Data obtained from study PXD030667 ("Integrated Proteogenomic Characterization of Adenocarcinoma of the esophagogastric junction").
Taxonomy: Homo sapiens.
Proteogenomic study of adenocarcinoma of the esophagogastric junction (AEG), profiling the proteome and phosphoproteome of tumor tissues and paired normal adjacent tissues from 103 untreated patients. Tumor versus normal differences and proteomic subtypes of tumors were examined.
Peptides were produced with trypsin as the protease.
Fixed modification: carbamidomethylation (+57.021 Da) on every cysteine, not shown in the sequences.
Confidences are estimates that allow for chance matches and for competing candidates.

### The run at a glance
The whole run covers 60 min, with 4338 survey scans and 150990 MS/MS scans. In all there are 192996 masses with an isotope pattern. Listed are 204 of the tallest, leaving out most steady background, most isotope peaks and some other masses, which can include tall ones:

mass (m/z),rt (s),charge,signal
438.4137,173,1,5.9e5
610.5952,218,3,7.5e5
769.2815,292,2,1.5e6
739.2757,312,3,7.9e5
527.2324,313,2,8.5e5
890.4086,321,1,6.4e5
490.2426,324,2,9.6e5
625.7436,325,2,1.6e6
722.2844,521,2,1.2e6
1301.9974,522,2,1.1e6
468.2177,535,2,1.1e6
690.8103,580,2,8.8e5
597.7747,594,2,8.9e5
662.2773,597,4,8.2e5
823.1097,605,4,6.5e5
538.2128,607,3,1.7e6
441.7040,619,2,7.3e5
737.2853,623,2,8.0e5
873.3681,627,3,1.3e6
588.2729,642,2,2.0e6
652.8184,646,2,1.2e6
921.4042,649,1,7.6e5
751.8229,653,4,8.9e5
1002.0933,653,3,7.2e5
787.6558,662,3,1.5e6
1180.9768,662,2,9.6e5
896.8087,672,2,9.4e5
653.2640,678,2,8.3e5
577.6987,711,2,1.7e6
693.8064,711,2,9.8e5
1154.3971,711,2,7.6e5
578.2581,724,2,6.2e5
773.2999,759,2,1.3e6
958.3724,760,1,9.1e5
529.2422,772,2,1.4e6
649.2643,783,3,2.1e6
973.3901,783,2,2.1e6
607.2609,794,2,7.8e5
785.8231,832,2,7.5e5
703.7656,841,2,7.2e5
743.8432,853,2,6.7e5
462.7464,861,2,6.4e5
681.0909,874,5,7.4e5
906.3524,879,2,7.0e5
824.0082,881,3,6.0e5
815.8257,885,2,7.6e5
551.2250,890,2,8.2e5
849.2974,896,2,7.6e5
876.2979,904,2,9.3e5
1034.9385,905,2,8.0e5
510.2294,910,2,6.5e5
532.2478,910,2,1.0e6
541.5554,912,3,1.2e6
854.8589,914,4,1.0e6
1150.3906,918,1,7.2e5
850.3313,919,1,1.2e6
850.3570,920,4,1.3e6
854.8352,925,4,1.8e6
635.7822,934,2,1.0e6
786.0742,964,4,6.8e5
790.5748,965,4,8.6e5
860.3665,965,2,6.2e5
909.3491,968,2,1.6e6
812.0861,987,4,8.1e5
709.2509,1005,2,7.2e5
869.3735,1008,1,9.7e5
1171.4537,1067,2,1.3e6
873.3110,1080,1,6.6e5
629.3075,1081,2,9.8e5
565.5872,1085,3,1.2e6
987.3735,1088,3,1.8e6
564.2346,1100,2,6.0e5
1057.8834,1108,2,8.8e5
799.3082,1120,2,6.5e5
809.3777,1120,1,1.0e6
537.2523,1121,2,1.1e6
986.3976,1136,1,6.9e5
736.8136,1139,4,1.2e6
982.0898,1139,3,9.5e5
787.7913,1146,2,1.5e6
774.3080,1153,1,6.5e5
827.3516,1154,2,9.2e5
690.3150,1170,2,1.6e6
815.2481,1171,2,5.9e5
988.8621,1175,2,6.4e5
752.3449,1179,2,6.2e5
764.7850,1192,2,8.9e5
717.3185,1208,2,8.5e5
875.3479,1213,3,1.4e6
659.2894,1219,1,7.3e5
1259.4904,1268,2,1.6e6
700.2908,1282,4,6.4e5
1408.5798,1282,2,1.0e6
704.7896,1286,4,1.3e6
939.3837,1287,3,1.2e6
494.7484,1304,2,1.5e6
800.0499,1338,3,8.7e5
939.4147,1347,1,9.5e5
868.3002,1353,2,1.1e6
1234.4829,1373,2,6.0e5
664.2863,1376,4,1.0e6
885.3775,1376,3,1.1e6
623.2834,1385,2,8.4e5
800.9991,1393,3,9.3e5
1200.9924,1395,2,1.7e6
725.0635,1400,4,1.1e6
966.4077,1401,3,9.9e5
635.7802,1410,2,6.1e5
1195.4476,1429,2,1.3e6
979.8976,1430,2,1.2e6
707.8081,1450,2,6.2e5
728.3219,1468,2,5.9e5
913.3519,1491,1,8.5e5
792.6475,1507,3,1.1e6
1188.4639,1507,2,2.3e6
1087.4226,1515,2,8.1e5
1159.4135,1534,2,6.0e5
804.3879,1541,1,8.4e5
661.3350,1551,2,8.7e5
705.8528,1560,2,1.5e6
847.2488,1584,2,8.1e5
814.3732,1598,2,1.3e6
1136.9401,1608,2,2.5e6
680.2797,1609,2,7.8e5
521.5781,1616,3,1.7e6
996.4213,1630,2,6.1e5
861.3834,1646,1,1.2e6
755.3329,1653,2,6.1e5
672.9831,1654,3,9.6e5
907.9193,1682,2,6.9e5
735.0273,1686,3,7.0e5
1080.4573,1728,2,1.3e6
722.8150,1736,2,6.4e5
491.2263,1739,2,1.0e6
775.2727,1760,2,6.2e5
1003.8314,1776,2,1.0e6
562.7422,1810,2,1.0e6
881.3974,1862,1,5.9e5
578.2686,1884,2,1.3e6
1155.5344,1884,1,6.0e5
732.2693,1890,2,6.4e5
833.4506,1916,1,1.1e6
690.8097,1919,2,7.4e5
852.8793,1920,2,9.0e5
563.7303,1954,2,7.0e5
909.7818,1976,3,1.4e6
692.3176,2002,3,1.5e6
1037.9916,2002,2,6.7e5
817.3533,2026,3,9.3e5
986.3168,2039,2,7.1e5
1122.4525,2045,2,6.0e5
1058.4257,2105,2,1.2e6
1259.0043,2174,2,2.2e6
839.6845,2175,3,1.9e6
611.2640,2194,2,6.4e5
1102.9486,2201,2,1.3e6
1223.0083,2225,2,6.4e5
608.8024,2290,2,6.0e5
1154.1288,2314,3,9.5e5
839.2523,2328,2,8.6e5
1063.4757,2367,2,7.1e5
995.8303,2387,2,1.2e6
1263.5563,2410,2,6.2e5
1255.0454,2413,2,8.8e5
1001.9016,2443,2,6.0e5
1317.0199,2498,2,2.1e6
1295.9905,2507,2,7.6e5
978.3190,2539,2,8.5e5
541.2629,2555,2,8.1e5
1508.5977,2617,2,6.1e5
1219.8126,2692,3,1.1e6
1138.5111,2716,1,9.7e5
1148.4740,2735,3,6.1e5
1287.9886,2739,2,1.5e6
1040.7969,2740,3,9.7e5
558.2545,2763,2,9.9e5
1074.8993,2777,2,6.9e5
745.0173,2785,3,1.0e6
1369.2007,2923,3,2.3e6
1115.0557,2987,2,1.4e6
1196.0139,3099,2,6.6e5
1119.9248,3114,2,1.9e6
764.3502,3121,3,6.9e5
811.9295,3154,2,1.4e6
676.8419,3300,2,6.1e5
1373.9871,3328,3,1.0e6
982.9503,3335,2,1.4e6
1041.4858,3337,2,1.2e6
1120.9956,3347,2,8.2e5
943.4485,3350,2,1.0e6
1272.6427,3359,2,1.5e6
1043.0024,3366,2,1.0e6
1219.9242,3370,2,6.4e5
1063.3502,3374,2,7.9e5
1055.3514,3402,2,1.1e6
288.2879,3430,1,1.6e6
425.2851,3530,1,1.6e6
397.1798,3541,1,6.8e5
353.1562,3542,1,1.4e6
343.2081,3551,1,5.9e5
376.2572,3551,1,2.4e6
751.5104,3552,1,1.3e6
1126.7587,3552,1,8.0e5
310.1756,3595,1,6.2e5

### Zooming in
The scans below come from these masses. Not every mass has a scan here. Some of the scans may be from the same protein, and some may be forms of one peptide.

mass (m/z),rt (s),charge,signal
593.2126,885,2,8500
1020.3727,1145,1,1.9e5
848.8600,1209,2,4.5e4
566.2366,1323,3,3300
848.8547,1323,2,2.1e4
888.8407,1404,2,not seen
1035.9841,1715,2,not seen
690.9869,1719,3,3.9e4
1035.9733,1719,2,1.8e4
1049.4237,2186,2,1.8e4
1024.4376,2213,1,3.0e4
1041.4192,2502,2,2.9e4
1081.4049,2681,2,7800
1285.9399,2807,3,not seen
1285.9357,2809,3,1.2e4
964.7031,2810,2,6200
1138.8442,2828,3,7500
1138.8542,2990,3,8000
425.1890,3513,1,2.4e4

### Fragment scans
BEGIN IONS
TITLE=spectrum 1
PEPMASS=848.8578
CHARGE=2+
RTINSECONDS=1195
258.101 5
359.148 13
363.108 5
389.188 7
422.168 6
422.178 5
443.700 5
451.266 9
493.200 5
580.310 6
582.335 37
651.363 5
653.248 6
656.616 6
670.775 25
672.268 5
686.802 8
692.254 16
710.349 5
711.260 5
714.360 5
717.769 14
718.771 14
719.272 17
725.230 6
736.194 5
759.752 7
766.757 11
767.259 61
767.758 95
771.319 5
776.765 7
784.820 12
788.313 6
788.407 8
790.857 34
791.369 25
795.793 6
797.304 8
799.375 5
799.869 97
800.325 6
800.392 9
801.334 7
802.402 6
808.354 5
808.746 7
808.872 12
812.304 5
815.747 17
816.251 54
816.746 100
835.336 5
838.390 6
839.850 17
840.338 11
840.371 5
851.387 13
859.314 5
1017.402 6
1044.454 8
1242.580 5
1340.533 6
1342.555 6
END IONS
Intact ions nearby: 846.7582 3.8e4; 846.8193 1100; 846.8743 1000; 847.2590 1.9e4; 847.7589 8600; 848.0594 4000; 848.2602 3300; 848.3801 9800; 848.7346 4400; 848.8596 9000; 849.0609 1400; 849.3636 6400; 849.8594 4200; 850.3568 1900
Best hit: LSLHEEEGSSGS[Phospho]EQK
ID confidence: outside chance
Competing matches: LSLHEEEGSS[Phospho]GSEQK, outside chance; LSLHEEEGS[Phospho]SGSEQK, outside chance
Protein: Isoform 2 of Ankyrin-3 (ANK3, Q12955-4) (or a close relative)
Peaks accounted for (best match):
| m/z | ion |
|---|---|
| 451.27 | b(4) |
| 580.31 | b(5) |
| 692.25 | y(12)++ |
| 799.87 | parent-H3PO4++ |
| 838.39 | b(7) |
| 839.85 | parent-H2O++ |
| 840.34 | parent-NH3++ |
| 859.31 | y(8) |

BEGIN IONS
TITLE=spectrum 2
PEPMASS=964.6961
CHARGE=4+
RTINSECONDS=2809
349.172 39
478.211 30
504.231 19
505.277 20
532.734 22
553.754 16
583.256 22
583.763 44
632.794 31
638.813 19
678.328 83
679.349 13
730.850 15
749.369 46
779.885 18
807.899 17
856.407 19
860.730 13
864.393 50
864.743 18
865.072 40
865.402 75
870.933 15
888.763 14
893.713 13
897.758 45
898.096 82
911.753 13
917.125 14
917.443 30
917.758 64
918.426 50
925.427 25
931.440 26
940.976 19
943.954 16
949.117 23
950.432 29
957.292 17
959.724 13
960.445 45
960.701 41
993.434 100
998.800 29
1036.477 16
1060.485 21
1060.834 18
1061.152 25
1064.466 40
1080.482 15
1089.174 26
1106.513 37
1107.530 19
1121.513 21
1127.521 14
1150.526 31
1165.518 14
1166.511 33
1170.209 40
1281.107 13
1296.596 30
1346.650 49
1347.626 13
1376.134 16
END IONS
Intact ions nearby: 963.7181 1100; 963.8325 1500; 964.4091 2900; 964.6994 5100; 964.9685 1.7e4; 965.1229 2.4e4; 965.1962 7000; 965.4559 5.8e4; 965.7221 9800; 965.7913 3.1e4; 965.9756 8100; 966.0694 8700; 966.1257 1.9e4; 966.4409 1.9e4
Best hit: T[Phospho]PSRLSDGLVPSQGNIEHSADGPPVVTAEDASLEDSK
ID confidence: outside chance
Competing matches: TPSRLS[Phospho]DGLVPSQGNIEHSADGPPVVTAEDASLEDSK, outside chance; TPS[Phospho]RLSDGLVPSQGNIEHSADGPPVVTAEDASLEDSK, outside chance
Protein: Isoform 2 of Ankyrin-3 (ANK3, Q12955-4) (or a close relative)
Peaks accounted for (best match):
| m/z | ion |
|---|---|
| 349.17 | y(3) |
| 478.21 | y(4) |
| 504.23 | b(9)++ |
| 532.73 | y(10)++ |
| 583.26 | y(11)++ |
| 632.79 | y(12)++ |
| 678.33 | y(6) |
| 730.85 | y(14)++ |
| 749.37 | y(7) |
| 807.90 | y(16)++ |
| 856.41 | y(17)-H2O++ |
| 864.39 | y(8) |
| 864.74 | b(25)+++ |
| 865.07 | b(25)+++ iso1 |
| 865.40 | y(17)++ |
| 897.76 | b(26)+++ |
| 898.10 | b(26)+++ iso1 |
| 917.44 | y(27)+++ |
| 931.44 | b(27)+++ |
| 960.45 | parent-NH3++++ |
| 960.70 | parent-NH3++++ iso1 |
| 993.43 | y(9) |
| 1036.48 | b(30)+++ |
| 1064.47 | y(10) |
| 1089.17 | b(32)+++ |
| 1106.51 | b(10) |
| 1121.51 | b(21)++ |
| 1165.52 | y(11) |
| 1296.60 | b(25)++ |
| 1346.65 | y(13)-NH3 |

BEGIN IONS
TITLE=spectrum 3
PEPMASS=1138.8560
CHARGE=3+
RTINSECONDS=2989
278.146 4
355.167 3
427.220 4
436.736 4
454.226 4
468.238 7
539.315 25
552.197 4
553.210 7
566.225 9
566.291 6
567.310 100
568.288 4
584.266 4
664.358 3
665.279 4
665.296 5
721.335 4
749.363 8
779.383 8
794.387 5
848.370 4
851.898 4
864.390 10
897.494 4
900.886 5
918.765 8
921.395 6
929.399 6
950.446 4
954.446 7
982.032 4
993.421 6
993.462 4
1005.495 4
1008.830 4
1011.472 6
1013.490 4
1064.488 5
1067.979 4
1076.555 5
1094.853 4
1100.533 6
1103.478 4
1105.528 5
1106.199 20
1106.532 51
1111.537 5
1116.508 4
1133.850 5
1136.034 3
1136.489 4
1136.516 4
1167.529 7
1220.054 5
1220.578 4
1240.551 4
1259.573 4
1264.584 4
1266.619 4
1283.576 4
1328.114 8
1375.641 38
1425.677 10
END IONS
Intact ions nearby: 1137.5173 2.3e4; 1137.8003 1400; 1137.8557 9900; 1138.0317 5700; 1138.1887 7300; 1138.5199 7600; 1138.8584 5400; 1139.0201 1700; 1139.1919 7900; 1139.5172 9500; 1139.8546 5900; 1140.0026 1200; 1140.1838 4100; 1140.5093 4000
Best hit: LS[Phospho]DGLVPSQGNIEHSADGPPVVTAEDASLEDSK
ID confidence: probable
Protein: Isoform 2 of Ankyrin-3 (ANK3, Q12955-4) (or a close relative)
Peaks accounted for:
| m/z | ion |
|---|---|
| 355.17 | b(4)-H3PO4 |
| 468.24 | b(5)-H3PO4 |
| 566.23 | b(5) |
| 567.31 | b(6)-H3PO4 |
| 664.36 | b(7)-H3PO4 |
| 665.30 | b(6) |
| 749.36 | y(7) |
| 779.38 | y(15)++ |
| 794.39 | b(16)-H3PO4++ |
| 851.90 | b(17)-H3PO4++ |
| 864.39 | y(8) |
| 900.89 | b(17)++ |
| 929.40 | b(18)++ |
| 993.42 | y(9) |
| 1064.49 | y(10) |
| 1076.56 | b(22)-H3PO4++ |
| 1106.20 | parent-H3PO4+++ |
| 1106.53 | parent-H3PO4+++ iso1 |
| 1116.51 | b(22)-H2O++ |
| 1167.53 | b(23)-NH3++ |
| 1264.58 | y(12) |
| 1283.58 | y(25)++ |
| 1375.64 | y(27)++ |

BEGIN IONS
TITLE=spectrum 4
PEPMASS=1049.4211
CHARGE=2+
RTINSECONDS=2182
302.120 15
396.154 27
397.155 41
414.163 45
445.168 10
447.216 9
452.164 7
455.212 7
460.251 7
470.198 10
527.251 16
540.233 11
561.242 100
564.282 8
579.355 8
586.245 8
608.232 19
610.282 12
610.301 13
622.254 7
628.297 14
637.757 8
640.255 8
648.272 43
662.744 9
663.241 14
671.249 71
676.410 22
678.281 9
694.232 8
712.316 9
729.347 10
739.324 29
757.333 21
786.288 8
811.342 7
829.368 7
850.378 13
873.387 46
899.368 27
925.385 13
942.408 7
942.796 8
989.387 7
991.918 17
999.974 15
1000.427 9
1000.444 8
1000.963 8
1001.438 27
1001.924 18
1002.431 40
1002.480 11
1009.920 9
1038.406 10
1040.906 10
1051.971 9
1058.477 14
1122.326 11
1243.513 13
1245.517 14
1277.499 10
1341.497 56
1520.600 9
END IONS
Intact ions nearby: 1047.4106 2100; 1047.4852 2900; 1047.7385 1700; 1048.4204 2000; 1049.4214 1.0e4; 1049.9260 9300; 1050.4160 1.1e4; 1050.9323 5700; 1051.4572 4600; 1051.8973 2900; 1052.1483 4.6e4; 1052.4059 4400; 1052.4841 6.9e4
Best hit: YSYLTEPGM[Oxidation]S[Phospho]PQSPCER
ID confidence: secure
Protein: Isoform 2 of Ankyrin-3 (ANK3, Q12955-4) (or a close relative)
Peaks accounted for:
| m/z | ion |
|---|---|
| 396.15 | b(3)-H2O |
| 414.16 | b(3) |
| 527.25 | b(4) |
| 561.24 | y(4) |
| 610.28 | b(5)-H2O |
| 622.25 | y(11)-H3PO4++ |
| 628.30 | b(5) |
| 648.27 | y(5) |
| 662.74 | y(11)-NH3++ |
| 663.24 | y(11)-NH3++ iso1 |
| 671.25 | y(11)++ |
| 729.35 | a(6) |
| 739.32 | b(6)-H2O |
| 757.33 | b(6) |
| 786.29 | y(13)++ |
| 873.39 | y(7) |
| 942.41 | y(8)-H3PO4 |
| 1000.43 | parent-H3PO4++ |
| 1040.91 | parent-NH3++ |
| 1243.51 | y(11)-H3PO4 |
| 1277.50 | y(11)-CH4SO |
| 1341.50 | y(11) |

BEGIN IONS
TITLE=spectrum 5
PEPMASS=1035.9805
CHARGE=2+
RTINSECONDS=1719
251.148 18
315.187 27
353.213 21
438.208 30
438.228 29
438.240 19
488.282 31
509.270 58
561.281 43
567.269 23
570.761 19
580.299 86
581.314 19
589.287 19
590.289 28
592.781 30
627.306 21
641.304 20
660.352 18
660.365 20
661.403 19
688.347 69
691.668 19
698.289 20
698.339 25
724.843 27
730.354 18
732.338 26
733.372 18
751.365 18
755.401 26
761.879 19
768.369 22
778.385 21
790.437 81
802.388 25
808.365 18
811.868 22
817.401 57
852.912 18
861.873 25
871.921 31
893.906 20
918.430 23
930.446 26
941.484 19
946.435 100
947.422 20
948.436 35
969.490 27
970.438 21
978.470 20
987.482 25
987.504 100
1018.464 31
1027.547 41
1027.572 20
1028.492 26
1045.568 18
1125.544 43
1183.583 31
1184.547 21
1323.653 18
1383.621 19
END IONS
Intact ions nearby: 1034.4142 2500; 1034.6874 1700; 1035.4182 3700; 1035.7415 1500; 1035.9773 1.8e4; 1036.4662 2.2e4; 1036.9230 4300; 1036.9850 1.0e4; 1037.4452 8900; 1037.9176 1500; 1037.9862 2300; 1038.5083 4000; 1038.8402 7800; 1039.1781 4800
Best hit: IHGSGHVEEPAS[Phospho]PLAAYQK
ID confidence: secure
Protein: Isoform 2 of Ankyrin-3 (ANK3, Q12955-4) (or a close relative)
Peaks accounted for:
| m/z | ion |
|---|---|
| 251.15 | b(2) |
| 438.24 | y(3) |
| 509.27 | y(4) |
| 580.30 | y(5) |
| 589.29 | b(6) |
| 660.35 | a(7) |
| 688.35 | b(7) |
| 768.37 | b(16)-H3PO4++ |
| 790.44 | y(7) |
| 808.37 | b(16)-H2O++ |
| 817.40 | b(8) |
| 930.45 | y(18)-H3PO4++ |
| 946.44 | b(9) |
| 970.44 | y(18)-H2O++ |
| 1027.55 | y(10)-H3PO4 |
| 1028.49 | y(9) |
| 1125.54 | y(10) |
| 1383.62 | y(12) |

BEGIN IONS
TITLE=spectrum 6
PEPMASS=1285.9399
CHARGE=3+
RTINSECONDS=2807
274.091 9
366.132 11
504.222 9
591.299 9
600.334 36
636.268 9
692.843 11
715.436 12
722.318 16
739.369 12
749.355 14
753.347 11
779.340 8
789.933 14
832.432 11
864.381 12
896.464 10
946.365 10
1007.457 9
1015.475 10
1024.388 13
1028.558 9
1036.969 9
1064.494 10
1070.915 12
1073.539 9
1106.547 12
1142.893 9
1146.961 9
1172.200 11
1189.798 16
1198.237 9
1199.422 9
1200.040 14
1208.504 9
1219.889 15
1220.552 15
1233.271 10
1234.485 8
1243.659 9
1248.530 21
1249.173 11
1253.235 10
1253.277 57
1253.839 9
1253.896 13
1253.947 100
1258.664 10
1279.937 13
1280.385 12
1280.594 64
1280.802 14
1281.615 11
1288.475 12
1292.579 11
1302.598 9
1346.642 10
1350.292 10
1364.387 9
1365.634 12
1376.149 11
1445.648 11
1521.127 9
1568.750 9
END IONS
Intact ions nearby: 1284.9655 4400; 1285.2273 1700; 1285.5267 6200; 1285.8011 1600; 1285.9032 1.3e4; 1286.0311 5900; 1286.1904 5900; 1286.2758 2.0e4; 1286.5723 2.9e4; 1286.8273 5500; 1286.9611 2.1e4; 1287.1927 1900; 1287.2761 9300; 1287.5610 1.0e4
Compared with scan 3, this peptide measures about 441.25 Da heavier. The peaks in common include that scan's y(7), y(8) and y(10). Moved by the same mass: that scan's b(5) to 1007.46 (b(9) here).
Best hit: T[Phospho]PSRLSDGLVPSQGNIEHSADGPPVVTAEDASLEDSK
ID confidence: uncertain
Protein: Isoform 2 of Ankyrin-3 (ANK3, Q12955-4) (or a close relative), if the peptide is right
Peaks accounted for:
| m/z | ion |
|---|---|
| 504.22 | b(9)++ |
| 591.30 | y(5) |
| 722.32 | b(6) |
| 739.37 | b(7)-H3PO4 |
| 749.36 | y(7) |
| 864.38 | y(8) |
| 1007.46 | b(9) |
| 1064.49 | y(10) |
| 1253.28 | parent-H3PO4+++ |
| 1279.94 | parent-H2O+++ |
| 1346.64 | y(13)-NH3 |

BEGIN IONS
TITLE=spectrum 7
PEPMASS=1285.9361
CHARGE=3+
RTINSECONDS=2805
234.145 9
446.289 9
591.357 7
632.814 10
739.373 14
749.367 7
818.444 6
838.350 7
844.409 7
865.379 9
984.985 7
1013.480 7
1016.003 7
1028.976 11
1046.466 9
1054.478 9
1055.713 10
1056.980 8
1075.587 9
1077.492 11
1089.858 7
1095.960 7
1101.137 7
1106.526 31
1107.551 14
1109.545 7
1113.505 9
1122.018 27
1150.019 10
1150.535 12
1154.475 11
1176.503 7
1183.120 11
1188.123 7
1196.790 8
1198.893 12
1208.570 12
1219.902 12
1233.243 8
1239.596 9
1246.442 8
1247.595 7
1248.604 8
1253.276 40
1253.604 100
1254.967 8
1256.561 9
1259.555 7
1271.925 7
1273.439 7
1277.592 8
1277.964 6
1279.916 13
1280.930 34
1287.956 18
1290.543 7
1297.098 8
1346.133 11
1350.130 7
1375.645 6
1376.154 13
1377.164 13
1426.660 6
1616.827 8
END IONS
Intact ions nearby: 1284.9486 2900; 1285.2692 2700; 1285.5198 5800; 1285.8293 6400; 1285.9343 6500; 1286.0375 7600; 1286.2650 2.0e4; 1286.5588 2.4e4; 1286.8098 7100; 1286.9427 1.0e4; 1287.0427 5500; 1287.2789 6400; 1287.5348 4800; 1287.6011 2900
Best hit: T[Phospho]PSRLSDGLVPSQGNIEHSADGPPVVTAEDASLEDSK
ID confidence: uncertain
Competing matches: TPSRLS[Phospho]DGLVPSQGNIEHSADGPPVVTAEDASLEDSK, outside chance; TPS[Phospho]RLSDGLVPSQGNIEHSADGPPVVTAEDASLEDSK, outside chance
Protein: Isoform 2 of Ankyrin-3 (ANK3, Q12955-4) (or a close relative), if the peptide is right
Peaks accounted for (best match):
| m/z | ion |
|---|---|
| 234.15 | y(2) |
| 739.37 | b(7)-H3PO4 |
| 749.37 | y(7) |
| 1046.47 | y(10)-H2O |
| 1077.49 | y(21)++ |
| 1106.53 | b(10) |
| 1150.02 | b(22)++ |
| 1253.28 | parent-H3PO4+++ |
| 1253.60 | parent-H3PO4+++ iso1 |
| 1346.13 | b(26)++ |
| 1375.65 | y(27)++ |
| 1376.15 | y(27)++ iso1 |

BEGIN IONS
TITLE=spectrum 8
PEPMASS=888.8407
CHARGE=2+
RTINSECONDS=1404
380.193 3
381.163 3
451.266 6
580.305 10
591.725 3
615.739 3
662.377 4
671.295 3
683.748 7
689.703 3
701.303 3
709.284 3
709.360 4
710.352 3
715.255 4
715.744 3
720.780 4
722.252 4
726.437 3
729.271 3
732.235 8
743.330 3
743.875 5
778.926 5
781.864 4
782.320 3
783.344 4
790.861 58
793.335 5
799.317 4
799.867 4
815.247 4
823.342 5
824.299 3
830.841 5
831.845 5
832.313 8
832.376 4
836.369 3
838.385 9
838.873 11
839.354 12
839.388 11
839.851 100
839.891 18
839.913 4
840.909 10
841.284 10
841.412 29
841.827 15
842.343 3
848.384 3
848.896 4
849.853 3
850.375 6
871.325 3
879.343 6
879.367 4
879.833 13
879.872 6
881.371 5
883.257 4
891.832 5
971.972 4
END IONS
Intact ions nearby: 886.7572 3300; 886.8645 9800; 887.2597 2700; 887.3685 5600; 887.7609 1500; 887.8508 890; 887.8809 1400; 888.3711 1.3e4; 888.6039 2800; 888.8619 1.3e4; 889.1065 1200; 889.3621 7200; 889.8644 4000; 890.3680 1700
Best hit: LSLHEEEGS[Phospho]SGS[Phospho]EQK
ID confidence: uncertain
Competing matches: LSLHEEEGS[Phospho]S[Phospho]GSEQK, outside chance; LSLHEEEGSS[Phospho]GS[Phospho]EQK, outside chance
Protein: Isoform 2 of Ankyrin-3 (ANK3, Q12955-4) (or a close relative)
Peaks accounted for (best match):
| m/z | ion |
|---|---|
| 380.19 | int. LHE |
| 451.27 | b(4) |
| 580.31 | b(5) |
| 709.36 | b(6) |
| 715.26 | y(6) |
| 732.24 | y(12)++ |
| 832.31 | y(14)++ |
| 838.39 | b(7) |
| 839.85 | parent-H3PO4++ |
| 879.83 | parent-H2O++ |

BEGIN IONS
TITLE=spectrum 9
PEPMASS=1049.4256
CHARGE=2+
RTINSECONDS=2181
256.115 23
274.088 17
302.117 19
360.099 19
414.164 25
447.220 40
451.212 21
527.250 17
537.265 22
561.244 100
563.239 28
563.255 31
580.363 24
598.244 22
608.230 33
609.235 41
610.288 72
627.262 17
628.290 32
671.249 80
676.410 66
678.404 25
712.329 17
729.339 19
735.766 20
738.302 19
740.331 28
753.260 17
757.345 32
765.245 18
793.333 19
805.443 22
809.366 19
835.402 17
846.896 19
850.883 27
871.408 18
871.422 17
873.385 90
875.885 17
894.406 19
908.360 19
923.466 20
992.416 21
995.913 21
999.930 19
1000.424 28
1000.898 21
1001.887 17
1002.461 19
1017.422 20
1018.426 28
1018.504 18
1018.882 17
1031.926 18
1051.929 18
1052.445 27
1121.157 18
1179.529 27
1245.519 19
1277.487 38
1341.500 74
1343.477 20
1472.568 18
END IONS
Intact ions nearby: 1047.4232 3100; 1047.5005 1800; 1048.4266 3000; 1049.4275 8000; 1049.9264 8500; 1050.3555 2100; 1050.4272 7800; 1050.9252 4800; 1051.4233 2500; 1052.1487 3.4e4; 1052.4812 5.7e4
The same precursor as scan 4 and at about the same time. Shared peaks include that scan's b(3), b(4), b(5), b(6), y(4), y(7), y(11) and y(11)++.
Best hit: YSYLTEPGM[Oxidation]S[Phospho]PQSPCER
ID confidence: probable
Protein: Isoform 2 of Ankyrin-3 (ANK3, Q12955-4) (or a close relative)
Peaks accounted for:
| m/z | ion |
|---|---|
| 302.12 | int. PGM[Oxidation] |
| 414.16 | b(3) |
| 527.25 | b(4) |
| 561.24 | y(4) |
| 610.29 | b(5)-H2O |
| 628.29 | b(5) |
| 671.25 | y(11)++ |
| 729.34 | a(6) |
| 735.77 | y(12)++ |
| 757.35 | b(6) |
| 873.39 | y(7) |
| 1000.42 | parent-H3PO4++ |
| 1017.42 | parent-CH4SO++ |
| 1277.49 | y(11)-CH4SO |
| 1341.50 | y(11) |

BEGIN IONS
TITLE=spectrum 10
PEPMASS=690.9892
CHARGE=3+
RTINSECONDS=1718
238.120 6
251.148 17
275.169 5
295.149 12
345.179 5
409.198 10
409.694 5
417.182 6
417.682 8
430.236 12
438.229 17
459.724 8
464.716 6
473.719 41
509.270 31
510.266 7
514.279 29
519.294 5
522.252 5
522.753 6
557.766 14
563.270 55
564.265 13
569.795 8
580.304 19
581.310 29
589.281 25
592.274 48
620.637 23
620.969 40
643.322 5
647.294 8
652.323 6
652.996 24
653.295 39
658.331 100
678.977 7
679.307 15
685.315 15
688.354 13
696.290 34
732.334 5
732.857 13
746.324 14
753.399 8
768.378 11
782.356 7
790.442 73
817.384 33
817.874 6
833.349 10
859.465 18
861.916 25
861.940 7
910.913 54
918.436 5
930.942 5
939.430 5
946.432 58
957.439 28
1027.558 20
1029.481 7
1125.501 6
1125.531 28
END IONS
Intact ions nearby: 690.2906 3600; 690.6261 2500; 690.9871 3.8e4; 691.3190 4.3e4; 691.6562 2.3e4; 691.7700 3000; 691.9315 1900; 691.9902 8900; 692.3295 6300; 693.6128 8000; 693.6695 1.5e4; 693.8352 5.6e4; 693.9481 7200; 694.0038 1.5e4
Same neutral mass as scan 5, in a different charge state and at about the same time. The peaks in common include that scan's b(7), b(8), b(9), y(3), y(4), y(5), y(7) and y(10).
Best hit: IHGSGHVEEPAS[Phospho]PLAAYQK
ID confidence: secure
Protein: Isoform 2 of Ankyrin-3 (ANK3, Q12955-4) (or a close relative)
Peaks accounted for:
| m/z | ion |
|---|---|
| 251.15 | b(2) |
| 275.17 | y(2) |
| 295.15 | b(6)++ |
| 409.20 | b(8)++ |
| 430.24 | y(8)-H3PO4++ |
| 438.23 | y(3) |
| 464.72 | b(9)-H2O++ |
| 473.72 | b(9)++ |
| 509.27 | y(4) |
| 514.28 | y(10)-H3PO4++ |
| 522.25 | b(10)++ |
| 522.75 | b(10)++ iso1 |
| 557.77 | b(11)++ |
| 563.27 | y(10)++ |
| 580.30 | y(5) |
| 589.28 | b(6) |
| 592.27 | b(12)-H3PO4++ |
| 643.32 | y(12)-H3PO4++ |
| 653.30 | y(18)+++ |
| 658.33 | parent-H3PO4+++ |
| 685.32 | parent-NH3+++ |
| 688.35 | b(7) |
| 732.86 | b(15)-H3PO4++ |
| 746.32 | b(14)++ |
| 768.38 | b(16)-H3PO4++ |
| 790.44 | y(7) |
| 817.38 | b(8) |
| 859.47 | y(8)-H3PO4 |
| 861.92 | y(17)-H3PO4++ |
| 910.91 | y(17)++ |
| 918.44 | a(9) |
| 939.43 | y(8)-H2O |
| 946.43 | b(9) |
| 957.44 | y(8) |
| 1027.56 | y(10)-H3PO4 |
| 1125.53 | y(10) |

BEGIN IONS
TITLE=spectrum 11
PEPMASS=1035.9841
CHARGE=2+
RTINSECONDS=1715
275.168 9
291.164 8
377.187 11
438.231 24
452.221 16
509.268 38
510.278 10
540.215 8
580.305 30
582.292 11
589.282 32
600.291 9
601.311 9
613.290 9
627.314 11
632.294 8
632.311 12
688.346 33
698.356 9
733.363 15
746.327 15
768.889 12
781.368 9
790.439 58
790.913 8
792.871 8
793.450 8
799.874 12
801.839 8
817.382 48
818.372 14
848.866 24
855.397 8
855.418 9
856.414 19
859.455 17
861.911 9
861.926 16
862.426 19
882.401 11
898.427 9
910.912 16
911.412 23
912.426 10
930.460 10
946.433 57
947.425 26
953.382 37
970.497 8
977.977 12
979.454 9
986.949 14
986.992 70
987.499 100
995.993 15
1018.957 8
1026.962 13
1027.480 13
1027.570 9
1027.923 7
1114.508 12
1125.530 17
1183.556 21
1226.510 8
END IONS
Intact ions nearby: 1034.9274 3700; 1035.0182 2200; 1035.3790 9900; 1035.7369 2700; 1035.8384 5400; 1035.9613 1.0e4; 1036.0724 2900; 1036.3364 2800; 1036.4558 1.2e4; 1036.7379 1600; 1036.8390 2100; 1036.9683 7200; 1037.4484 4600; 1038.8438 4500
Same precursor as scan 5 and at about the same time. Recurring here: scan 5's b(6), b(7), b(9), y(3), y(4), y(5), y(7) and y(10).
Best hit: IHGSGHVEEPAS[Phospho]PLAAYQK
ID confidence: secure
Protein: Isoform 2 of Ankyrin-3 (ANK3, Q12955-4) (or a close relative)
Peaks accounted for:
| m/z | ion |
|---|---|
| 275.17 | y(2) |
| 377.19 | b(4)-H2O |
| 438.23 | y(3) |
| 452.22 | b(5) |
| 509.27 | y(4) |
| 580.31 | y(5) |
| 589.28 | b(6) |
| 688.35 | b(7) |
| 746.33 | b(14)++ |
| 790.44 | y(7) |
| 817.38 | b(8) |
| 859.46 | y(8)-H3PO4 |
| 861.93 | y(17)-H3PO4++ |
| 862.43 | y(17)-H3PO4++ iso1 |
| 882.40 | y(16)++ |
| 910.91 | y(17)++ |
| 911.41 | y(17)++ iso1 |
| 930.46 | y(18)-H3PO4++ |
| 946.43 | b(9) |
| 979.45 | y(18)++ |
| 986.99 | parent-H3PO4++ |
| 987.50 | parent-H3PO4++ iso1 |
| 1026.96 | parent-H2O++ |
| 1027.48 | parent-NH3++ |
| 1027.57 | y(10)-H3PO4 |
| 1114.51 | b(11) |
| 1125.53 | y(10) |
| 1183.56 | b(12)-H3PO4 |

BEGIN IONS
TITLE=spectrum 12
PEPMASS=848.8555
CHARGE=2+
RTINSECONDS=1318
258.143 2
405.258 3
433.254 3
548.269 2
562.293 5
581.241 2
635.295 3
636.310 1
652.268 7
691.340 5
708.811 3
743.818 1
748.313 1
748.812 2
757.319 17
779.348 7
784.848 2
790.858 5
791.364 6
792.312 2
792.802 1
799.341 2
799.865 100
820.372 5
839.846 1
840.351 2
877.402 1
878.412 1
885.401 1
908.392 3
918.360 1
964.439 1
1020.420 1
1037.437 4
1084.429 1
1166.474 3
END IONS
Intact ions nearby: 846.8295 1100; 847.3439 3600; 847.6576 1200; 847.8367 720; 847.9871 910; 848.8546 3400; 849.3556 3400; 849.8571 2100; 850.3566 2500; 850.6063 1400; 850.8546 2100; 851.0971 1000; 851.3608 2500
Best hit: LS[Phospho]LHEEEGSSGSEQK
ID confidence: secure
Protein: Isoform 2 of Ankyrin-3 (ANK3, Q12955-4) (or a close relative)
Peaks accounted for:
| m/z | ion |
|---|---|
| 258.14 | y(2)-NH3 |
| 433.25 | b(4)-H3PO4 |
| 548.27 | y(5) |
| 562.29 | b(5)-H3PO4 |
| 635.30 | y(6) |
| 652.27 | y(12)++ |
| 691.34 | b(6)-H3PO4 |
| 708.81 | y(13)++ |
| 779.35 | y(8) |
| 792.31 | y(14)++ |
| 799.87 | parent-H3PO4++ |
| 820.37 | b(7)-H3PO4 |
| 839.85 | parent-H2O++ |
| 840.35 | parent-NH3++ |
| 877.40 | b(8)-H3PO4 |
| 878.41 | b(8)-H3PO4 iso1 |
| 908.39 | y(9) |
| 918.36 | b(7) |
| 964.44 | b(9)-H3PO4 |
| 1020.42 | y(10)-NH3 |
| 1037.44 | y(10) |
| 1166.47 | y(11) |

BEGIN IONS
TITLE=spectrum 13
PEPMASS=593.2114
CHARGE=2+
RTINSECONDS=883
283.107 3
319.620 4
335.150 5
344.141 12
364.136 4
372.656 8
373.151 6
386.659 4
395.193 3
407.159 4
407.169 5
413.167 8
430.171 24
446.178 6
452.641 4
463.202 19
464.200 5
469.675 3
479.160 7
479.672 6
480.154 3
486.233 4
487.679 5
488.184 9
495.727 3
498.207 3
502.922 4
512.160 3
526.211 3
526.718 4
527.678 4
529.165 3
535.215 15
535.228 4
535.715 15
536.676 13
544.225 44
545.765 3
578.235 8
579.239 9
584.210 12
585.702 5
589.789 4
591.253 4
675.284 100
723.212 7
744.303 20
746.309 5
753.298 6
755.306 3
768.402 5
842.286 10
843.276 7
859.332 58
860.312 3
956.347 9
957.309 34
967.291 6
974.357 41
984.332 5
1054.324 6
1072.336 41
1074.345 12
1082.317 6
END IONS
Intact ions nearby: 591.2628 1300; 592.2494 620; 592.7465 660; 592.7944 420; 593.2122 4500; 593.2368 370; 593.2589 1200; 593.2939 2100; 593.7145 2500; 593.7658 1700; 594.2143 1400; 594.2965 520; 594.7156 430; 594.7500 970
Best hit: LDDS[Phospho]PDQCR
ID confidence: secure
Protein: Isoform 2 of Ankyrin-3 (ANK3, Q12955-4) (or a close relative)
Peaks accounted for:
| m/z | ion |
|---|---|
| 335.15 | y(2) |
| 344.14 | b(3) |
| 372.66 | y(6)-H3PO4++ |
| 413.17 | b(4)-H3PO4 |
| 430.17 | y(7)-H3PO4++ |
| 446.18 | y(3)-NH3 |
| 463.20 | y(3) |
| 479.16 | y(7)++ |
| 487.68 | y(8)-H3PO4++ |
| 527.68 | y(8)-H2O++ |
| 536.68 | y(8)++ |
| 544.23 | parent-H3PO4++ |
| 578.24 | y(4) |
| 584.21 | parent-H2O++ |
| 675.28 | y(5) |
| 723.21 | b(6) |
| 744.30 | y(6)-H3PO4 |
| 753.30 | b(7)-H3PO4 |
| 842.29 | y(6) |
| 859.33 | y(7)-H3PO4 |
| 957.31 | y(7) |
| 974.36 | y(8)-H3PO4 |
| 1054.32 | y(8)-H2O |
| 1072.34 | y(8) |

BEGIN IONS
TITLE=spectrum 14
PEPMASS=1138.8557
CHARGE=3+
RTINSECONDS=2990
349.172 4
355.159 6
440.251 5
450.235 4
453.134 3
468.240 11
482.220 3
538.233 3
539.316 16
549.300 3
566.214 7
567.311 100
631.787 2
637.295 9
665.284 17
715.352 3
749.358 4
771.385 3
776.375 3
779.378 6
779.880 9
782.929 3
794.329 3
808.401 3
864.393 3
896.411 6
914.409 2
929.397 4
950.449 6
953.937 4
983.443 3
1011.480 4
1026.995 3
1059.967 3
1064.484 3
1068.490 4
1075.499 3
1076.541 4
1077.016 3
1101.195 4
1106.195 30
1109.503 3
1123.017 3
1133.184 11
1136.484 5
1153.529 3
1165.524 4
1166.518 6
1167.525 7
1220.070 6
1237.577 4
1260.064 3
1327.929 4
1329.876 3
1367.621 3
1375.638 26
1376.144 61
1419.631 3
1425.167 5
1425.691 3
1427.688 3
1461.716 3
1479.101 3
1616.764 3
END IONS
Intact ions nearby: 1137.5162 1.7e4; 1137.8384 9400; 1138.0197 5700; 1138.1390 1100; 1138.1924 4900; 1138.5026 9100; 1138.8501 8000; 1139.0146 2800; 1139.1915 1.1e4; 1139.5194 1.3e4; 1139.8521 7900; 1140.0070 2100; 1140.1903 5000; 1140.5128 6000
The same precursor as scan 3 and at about the same time. The peaks in common include scan 3's b(5), b(6), b(18)++, y(7), y(8), y(10), y(15)++ and y(27)++.
Best hit: LS[Phospho]DGLVPSQGNIEHSADGPPVVTAEDASLEDSK
ID confidence: probable
Protein: Isoform 2 of Ankyrin-3 (ANK3, Q12955-4) (or a close relative)
Peaks accounted for:
| m/z | ion |
|---|---|
| 349.17 | y(3) |
| 355.16 | b(4)-H3PO4 |
| 453.13 | b(4) |
| 468.24 | b(5)-H3PO4 |
| 566.21 | b(5) |
| 567.31 | b(6)-H3PO4 |
| 637.30 | a(6) |
| 665.28 | b(6) |
| 715.35 | b(14)-H3PO4++ |
| 749.36 | y(7) |
| 779.38 | y(15)++ |
| 779.88 | y(15)++ iso1 |
| 864.39 | y(8) |
| 929.40 | b(18)++ |
| 1027.00 | b(21)-H3PO4++ |
| 1064.48 | y(10) |
| 1068.49 | y(21)-H2O++ |
| 1076.54 | b(22)-H3PO4++ |
| 1106.20 | parent-H3PO4+++ |
| 1133.18 | parent-NH3+++ |
| 1165.52 | y(11) |
| 1167.53 | b(23)-NH3++ |
| 1375.64 | y(27)++ |
| 1376.14 | y(27)++ iso1 |
| 1425.17 | y(28)++ |

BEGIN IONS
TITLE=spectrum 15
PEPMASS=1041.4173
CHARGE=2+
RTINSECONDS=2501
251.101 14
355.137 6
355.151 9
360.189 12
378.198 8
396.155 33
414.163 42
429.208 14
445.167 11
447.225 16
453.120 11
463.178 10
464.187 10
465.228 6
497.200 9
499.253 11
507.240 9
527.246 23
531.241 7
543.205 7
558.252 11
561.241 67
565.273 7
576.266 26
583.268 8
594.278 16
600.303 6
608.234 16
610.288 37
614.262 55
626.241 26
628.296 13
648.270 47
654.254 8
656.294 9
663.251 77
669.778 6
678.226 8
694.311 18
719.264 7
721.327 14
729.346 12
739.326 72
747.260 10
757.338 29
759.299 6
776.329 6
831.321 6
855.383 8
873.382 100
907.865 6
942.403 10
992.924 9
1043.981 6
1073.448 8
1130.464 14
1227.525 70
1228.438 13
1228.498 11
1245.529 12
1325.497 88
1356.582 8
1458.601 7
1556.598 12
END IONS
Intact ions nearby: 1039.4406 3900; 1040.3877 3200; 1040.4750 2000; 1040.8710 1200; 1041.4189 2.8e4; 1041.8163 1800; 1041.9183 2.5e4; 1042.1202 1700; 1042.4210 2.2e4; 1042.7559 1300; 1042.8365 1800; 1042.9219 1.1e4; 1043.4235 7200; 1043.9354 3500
Against scan 4, the neutral mass is about 16.01 Da lighter. Recurring here: scan 4's b(3), b(4), b(5), b(6), y(4), y(5) and y(7). Moved by the same mass, divided by the ion's charge: that scan's y(11) to 1325.50, y(11)++ to 663.25.
Best hit: YSYLTEPGMS[Phospho]PQSPCER
ID confidence: secure
Protein: Isoform 2 of Ankyrin-3 (ANK3, Q12955-4) (or a close relative)
Peaks accounted for:
| m/z | ion |
|---|---|
| 251.10 | b(2) |
| 360.19 | int. YLT-H2O |
| 378.20 | int. YLT |
| 396.16 | b(3)-H2O |
| 414.16 | b(3) |
| 453.12 | int. PGMS[Phospho] |
| 464.19 | y(3) |
| 465.23 | int. SYLT |
| 499.25 | a(4) |
| 507.24 | int. YLTE |
| 527.25 | b(4) |
| 561.24 | y(4) |
| 600.30 | a(5) |
| 610.29 | b(5)-H2O |
| 614.26 | y(11)-H3PO4++ |
| 628.30 | b(5) |
| 648.27 | y(5) |
| 654.25 | y(11)-H2O++ |
| 663.25 | y(11)++ |
| 678.23 | int. PGMS[Phospho]PQ |
| 719.26 | y(12)-NH3++ |
| 729.35 | a(6) |
| 739.33 | b(6)-H2O |
| 757.34 | b(6) |
| 759.30 | y(6)-NH3 |
| 776.33 | y(6) |
| 855.38 | y(7)-H2O |
| 873.38 | y(7) |
| 907.87 | y(15)-NH3++ |
| 942.40 | y(8)-H3PO4 |
| 1073.45 | y(9)-H3PO4 |
| 1130.46 | y(10)-H3PO4 |
| 1227.53 | y(11)-H3PO4 |
| 1228.44 | y(10) |
| 1325.50 | y(11) |

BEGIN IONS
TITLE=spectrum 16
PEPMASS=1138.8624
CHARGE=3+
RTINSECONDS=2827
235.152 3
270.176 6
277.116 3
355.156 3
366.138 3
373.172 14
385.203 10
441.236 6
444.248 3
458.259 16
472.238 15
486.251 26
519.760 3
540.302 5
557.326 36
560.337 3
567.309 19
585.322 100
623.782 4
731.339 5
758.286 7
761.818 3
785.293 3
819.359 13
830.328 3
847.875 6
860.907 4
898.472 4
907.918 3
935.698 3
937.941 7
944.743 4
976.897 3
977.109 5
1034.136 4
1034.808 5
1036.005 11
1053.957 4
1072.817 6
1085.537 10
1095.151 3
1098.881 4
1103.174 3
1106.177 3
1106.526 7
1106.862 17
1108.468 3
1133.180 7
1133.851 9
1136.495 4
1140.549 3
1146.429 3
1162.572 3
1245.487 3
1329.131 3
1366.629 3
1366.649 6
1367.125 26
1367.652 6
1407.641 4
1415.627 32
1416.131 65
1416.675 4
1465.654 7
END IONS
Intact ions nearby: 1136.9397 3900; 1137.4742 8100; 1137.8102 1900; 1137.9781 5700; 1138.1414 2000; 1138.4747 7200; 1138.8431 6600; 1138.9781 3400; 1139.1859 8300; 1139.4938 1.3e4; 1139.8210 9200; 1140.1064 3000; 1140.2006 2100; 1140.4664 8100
Best hit: LSDGLVPSQGNIEHSADGPPVVTAEDASLEDS[Phospho]K
ID confidence: favoured
Competing matches: LSDGLVPSQGNIEHSADGPPVVTAEDAS[Phospho]LEDSK, outside chance
Protein: Isoform 2 of Ankyrin-3 (ANK3, Q12955-4) (or a close relative)
Peaks accounted for (best match):
| m/z | ion |
|---|---|
| 355.16 | b(4)-H2O |
| 373.17 | b(4) |
| 458.26 | a(5) |
| 486.25 | b(5) |
| 557.33 | a(6) |
| 567.31 | b(6)-H2O |
| 585.32 | b(6) |
| 623.78 | y(12)-H3PO4++ |
| 758.29 | y(6) |
| 819.36 | y(15)++ |
| 847.88 | y(16)++ |
| 860.91 | b(17)++ |
| 937.94 | b(19)++ |
| 1036.01 | b(21)++ |
| 1085.54 | b(22)++ |
| 1106.18 | parent-H3PO4+++ |
| 1108.47 | y(21)-H2O++ |
| 1133.18 | parent-NH3+++ |
| 1162.57 | b(24)-H2O++ |
| 1245.49 | y(11) |
| 1329.13 | b(27)++ |
| 1366.63 | y(27)-H3PO4++ |
| 1415.63 | y(27)++ |
| 1416.13 | y(27)++ iso1 |

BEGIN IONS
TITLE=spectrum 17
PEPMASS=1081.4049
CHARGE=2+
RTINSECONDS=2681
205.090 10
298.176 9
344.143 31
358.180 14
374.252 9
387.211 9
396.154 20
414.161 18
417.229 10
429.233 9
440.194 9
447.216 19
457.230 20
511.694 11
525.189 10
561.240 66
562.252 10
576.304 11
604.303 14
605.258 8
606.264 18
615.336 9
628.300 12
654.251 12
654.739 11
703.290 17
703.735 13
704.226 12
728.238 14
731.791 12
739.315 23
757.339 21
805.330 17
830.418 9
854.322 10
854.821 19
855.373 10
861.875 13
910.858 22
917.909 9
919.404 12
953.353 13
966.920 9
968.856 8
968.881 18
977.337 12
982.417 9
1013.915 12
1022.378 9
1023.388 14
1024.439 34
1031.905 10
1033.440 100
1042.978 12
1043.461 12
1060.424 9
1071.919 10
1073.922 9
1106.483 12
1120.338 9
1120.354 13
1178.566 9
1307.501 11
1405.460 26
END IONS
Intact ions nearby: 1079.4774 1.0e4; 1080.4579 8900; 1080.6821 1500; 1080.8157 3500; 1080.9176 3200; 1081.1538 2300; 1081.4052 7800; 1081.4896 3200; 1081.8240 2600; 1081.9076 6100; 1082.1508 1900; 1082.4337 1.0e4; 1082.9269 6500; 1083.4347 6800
Against scan 15, this peptide measures about 79.98 Da heavier. Recurring here: scan 15's b(3), b(5), b(6) and y(4). Shifted by that mass: scan 15's y(5) to 728.24, y(7) to 953.35, y(11) to 1405.46.
Best hit: YSYLTEPGMS[Phospho]PQS[Phospho]PCER
ID confidence: probable
Protein: Isoform 2 of Ankyrin-3 (ANK3, Q12955-4) (or a close relative)
Peaks accounted for:
| m/z | ion |
|---|---|
| 396.15 | b(3)-H2O |
| 414.16 | b(3) |
| 511.69 | y(8)-H3PO4++ |
| 561.24 | y(4) |
| 628.30 | b(5) |
| 654.25 | y(11)-H3PO4++ |
| 728.24 | y(5) |
| 739.32 | b(6)-H2O |
| 757.34 | b(6) |
| 855.37 | y(7)-H3PO4 |
| 953.35 | y(7) |
| 1022.38 | y(8)-H3PO4 |
| 1024.44 | b(9)-H2O |
| 1120.35 | y(8) |
| 1307.50 | y(11)-H3PO4 |
| 1405.46 | y(11) |

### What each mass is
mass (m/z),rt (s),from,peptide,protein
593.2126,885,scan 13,LDDS[Phospho]PDQCR,ANK3 (or a close relative)
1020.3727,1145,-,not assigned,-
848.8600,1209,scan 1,LSLHEEEGSSGS[Phospho]EQK (site uncertain),ANK3 (or a close relative)
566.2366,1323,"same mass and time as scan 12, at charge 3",LS[Phospho]LHEEEGSSGSEQK,ANK3 (or a close relative)
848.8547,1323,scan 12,LS[Phospho]LHEEEGSSGSEQK,ANK3 (or a close relative)
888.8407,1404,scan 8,LSLHEEEGS[Phospho]SGS[Phospho]EQK (site uncertain),ANK3 (or a close relative)
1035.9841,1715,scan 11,IHGSGHVEEPAS[Phospho]PLAAYQK,ANK3 (or a close relative)
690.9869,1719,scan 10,IHGSGHVEEPAS[Phospho]PLAAYQK,ANK3 (or a close relative)
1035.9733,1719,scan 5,IHGSGHVEEPAS[Phospho]PLAAYQK,ANK3 (or a close relative)
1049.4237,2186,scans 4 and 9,YSYLTEPGM[Oxidation]S[Phospho]PQSPCER,ANK3 (or a close relative)
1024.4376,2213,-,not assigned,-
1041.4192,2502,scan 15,YSYLTEPGMS[Phospho]PQSPCER,ANK3 (or a close relative)
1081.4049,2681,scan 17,YSYLTEPGMS[Phospho]PQS[Phospho]PCER,ANK3 (or a close relative)
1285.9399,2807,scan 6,T[Phospho]PSRLSDGLVPSQGNIEHSADGPPVVTAEDASLEDSK (uncertain),"ANK3 (or a close relative), if the peptide is right"
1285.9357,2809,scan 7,T[Phospho]PSRLSDGLVPSQGNIEHSADGPPVVTAEDASLEDSK (only a guess),"ANK3 (or a close relative), if the peptide is right"
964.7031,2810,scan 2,T[Phospho]PSRLSDGLVPSQGNIEHSADGPPVVTAEDASLEDSK (site uncertain),ANK3 (or a close relative)
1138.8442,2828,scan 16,LSDGLVPSQGNIEHSADGPPVVTAEDASLEDS[Phospho]K (site uncertain),ANK3 (or a close relative)
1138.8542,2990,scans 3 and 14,LS[Phospho]DGLVPSQGNIEHSADGPPVVTAEDASLEDSK,ANK3 (or a close relative)
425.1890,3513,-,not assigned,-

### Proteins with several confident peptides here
- Scans 1, 2, 3, 4, 5, 8, 9, 10, 11, 12, 13, 14, 15, 16 and 17: 6 peptides of Isoform 2 of Ankyrin-3 (ANK3, Q12955-4). These scans cover residues 1461-1477, 1627-1663, 1717-1725, 1778-1796 and 1832-1846 of its 1868 residues. Each could also come from a close relative. Scans 6 and 7 may belong here too.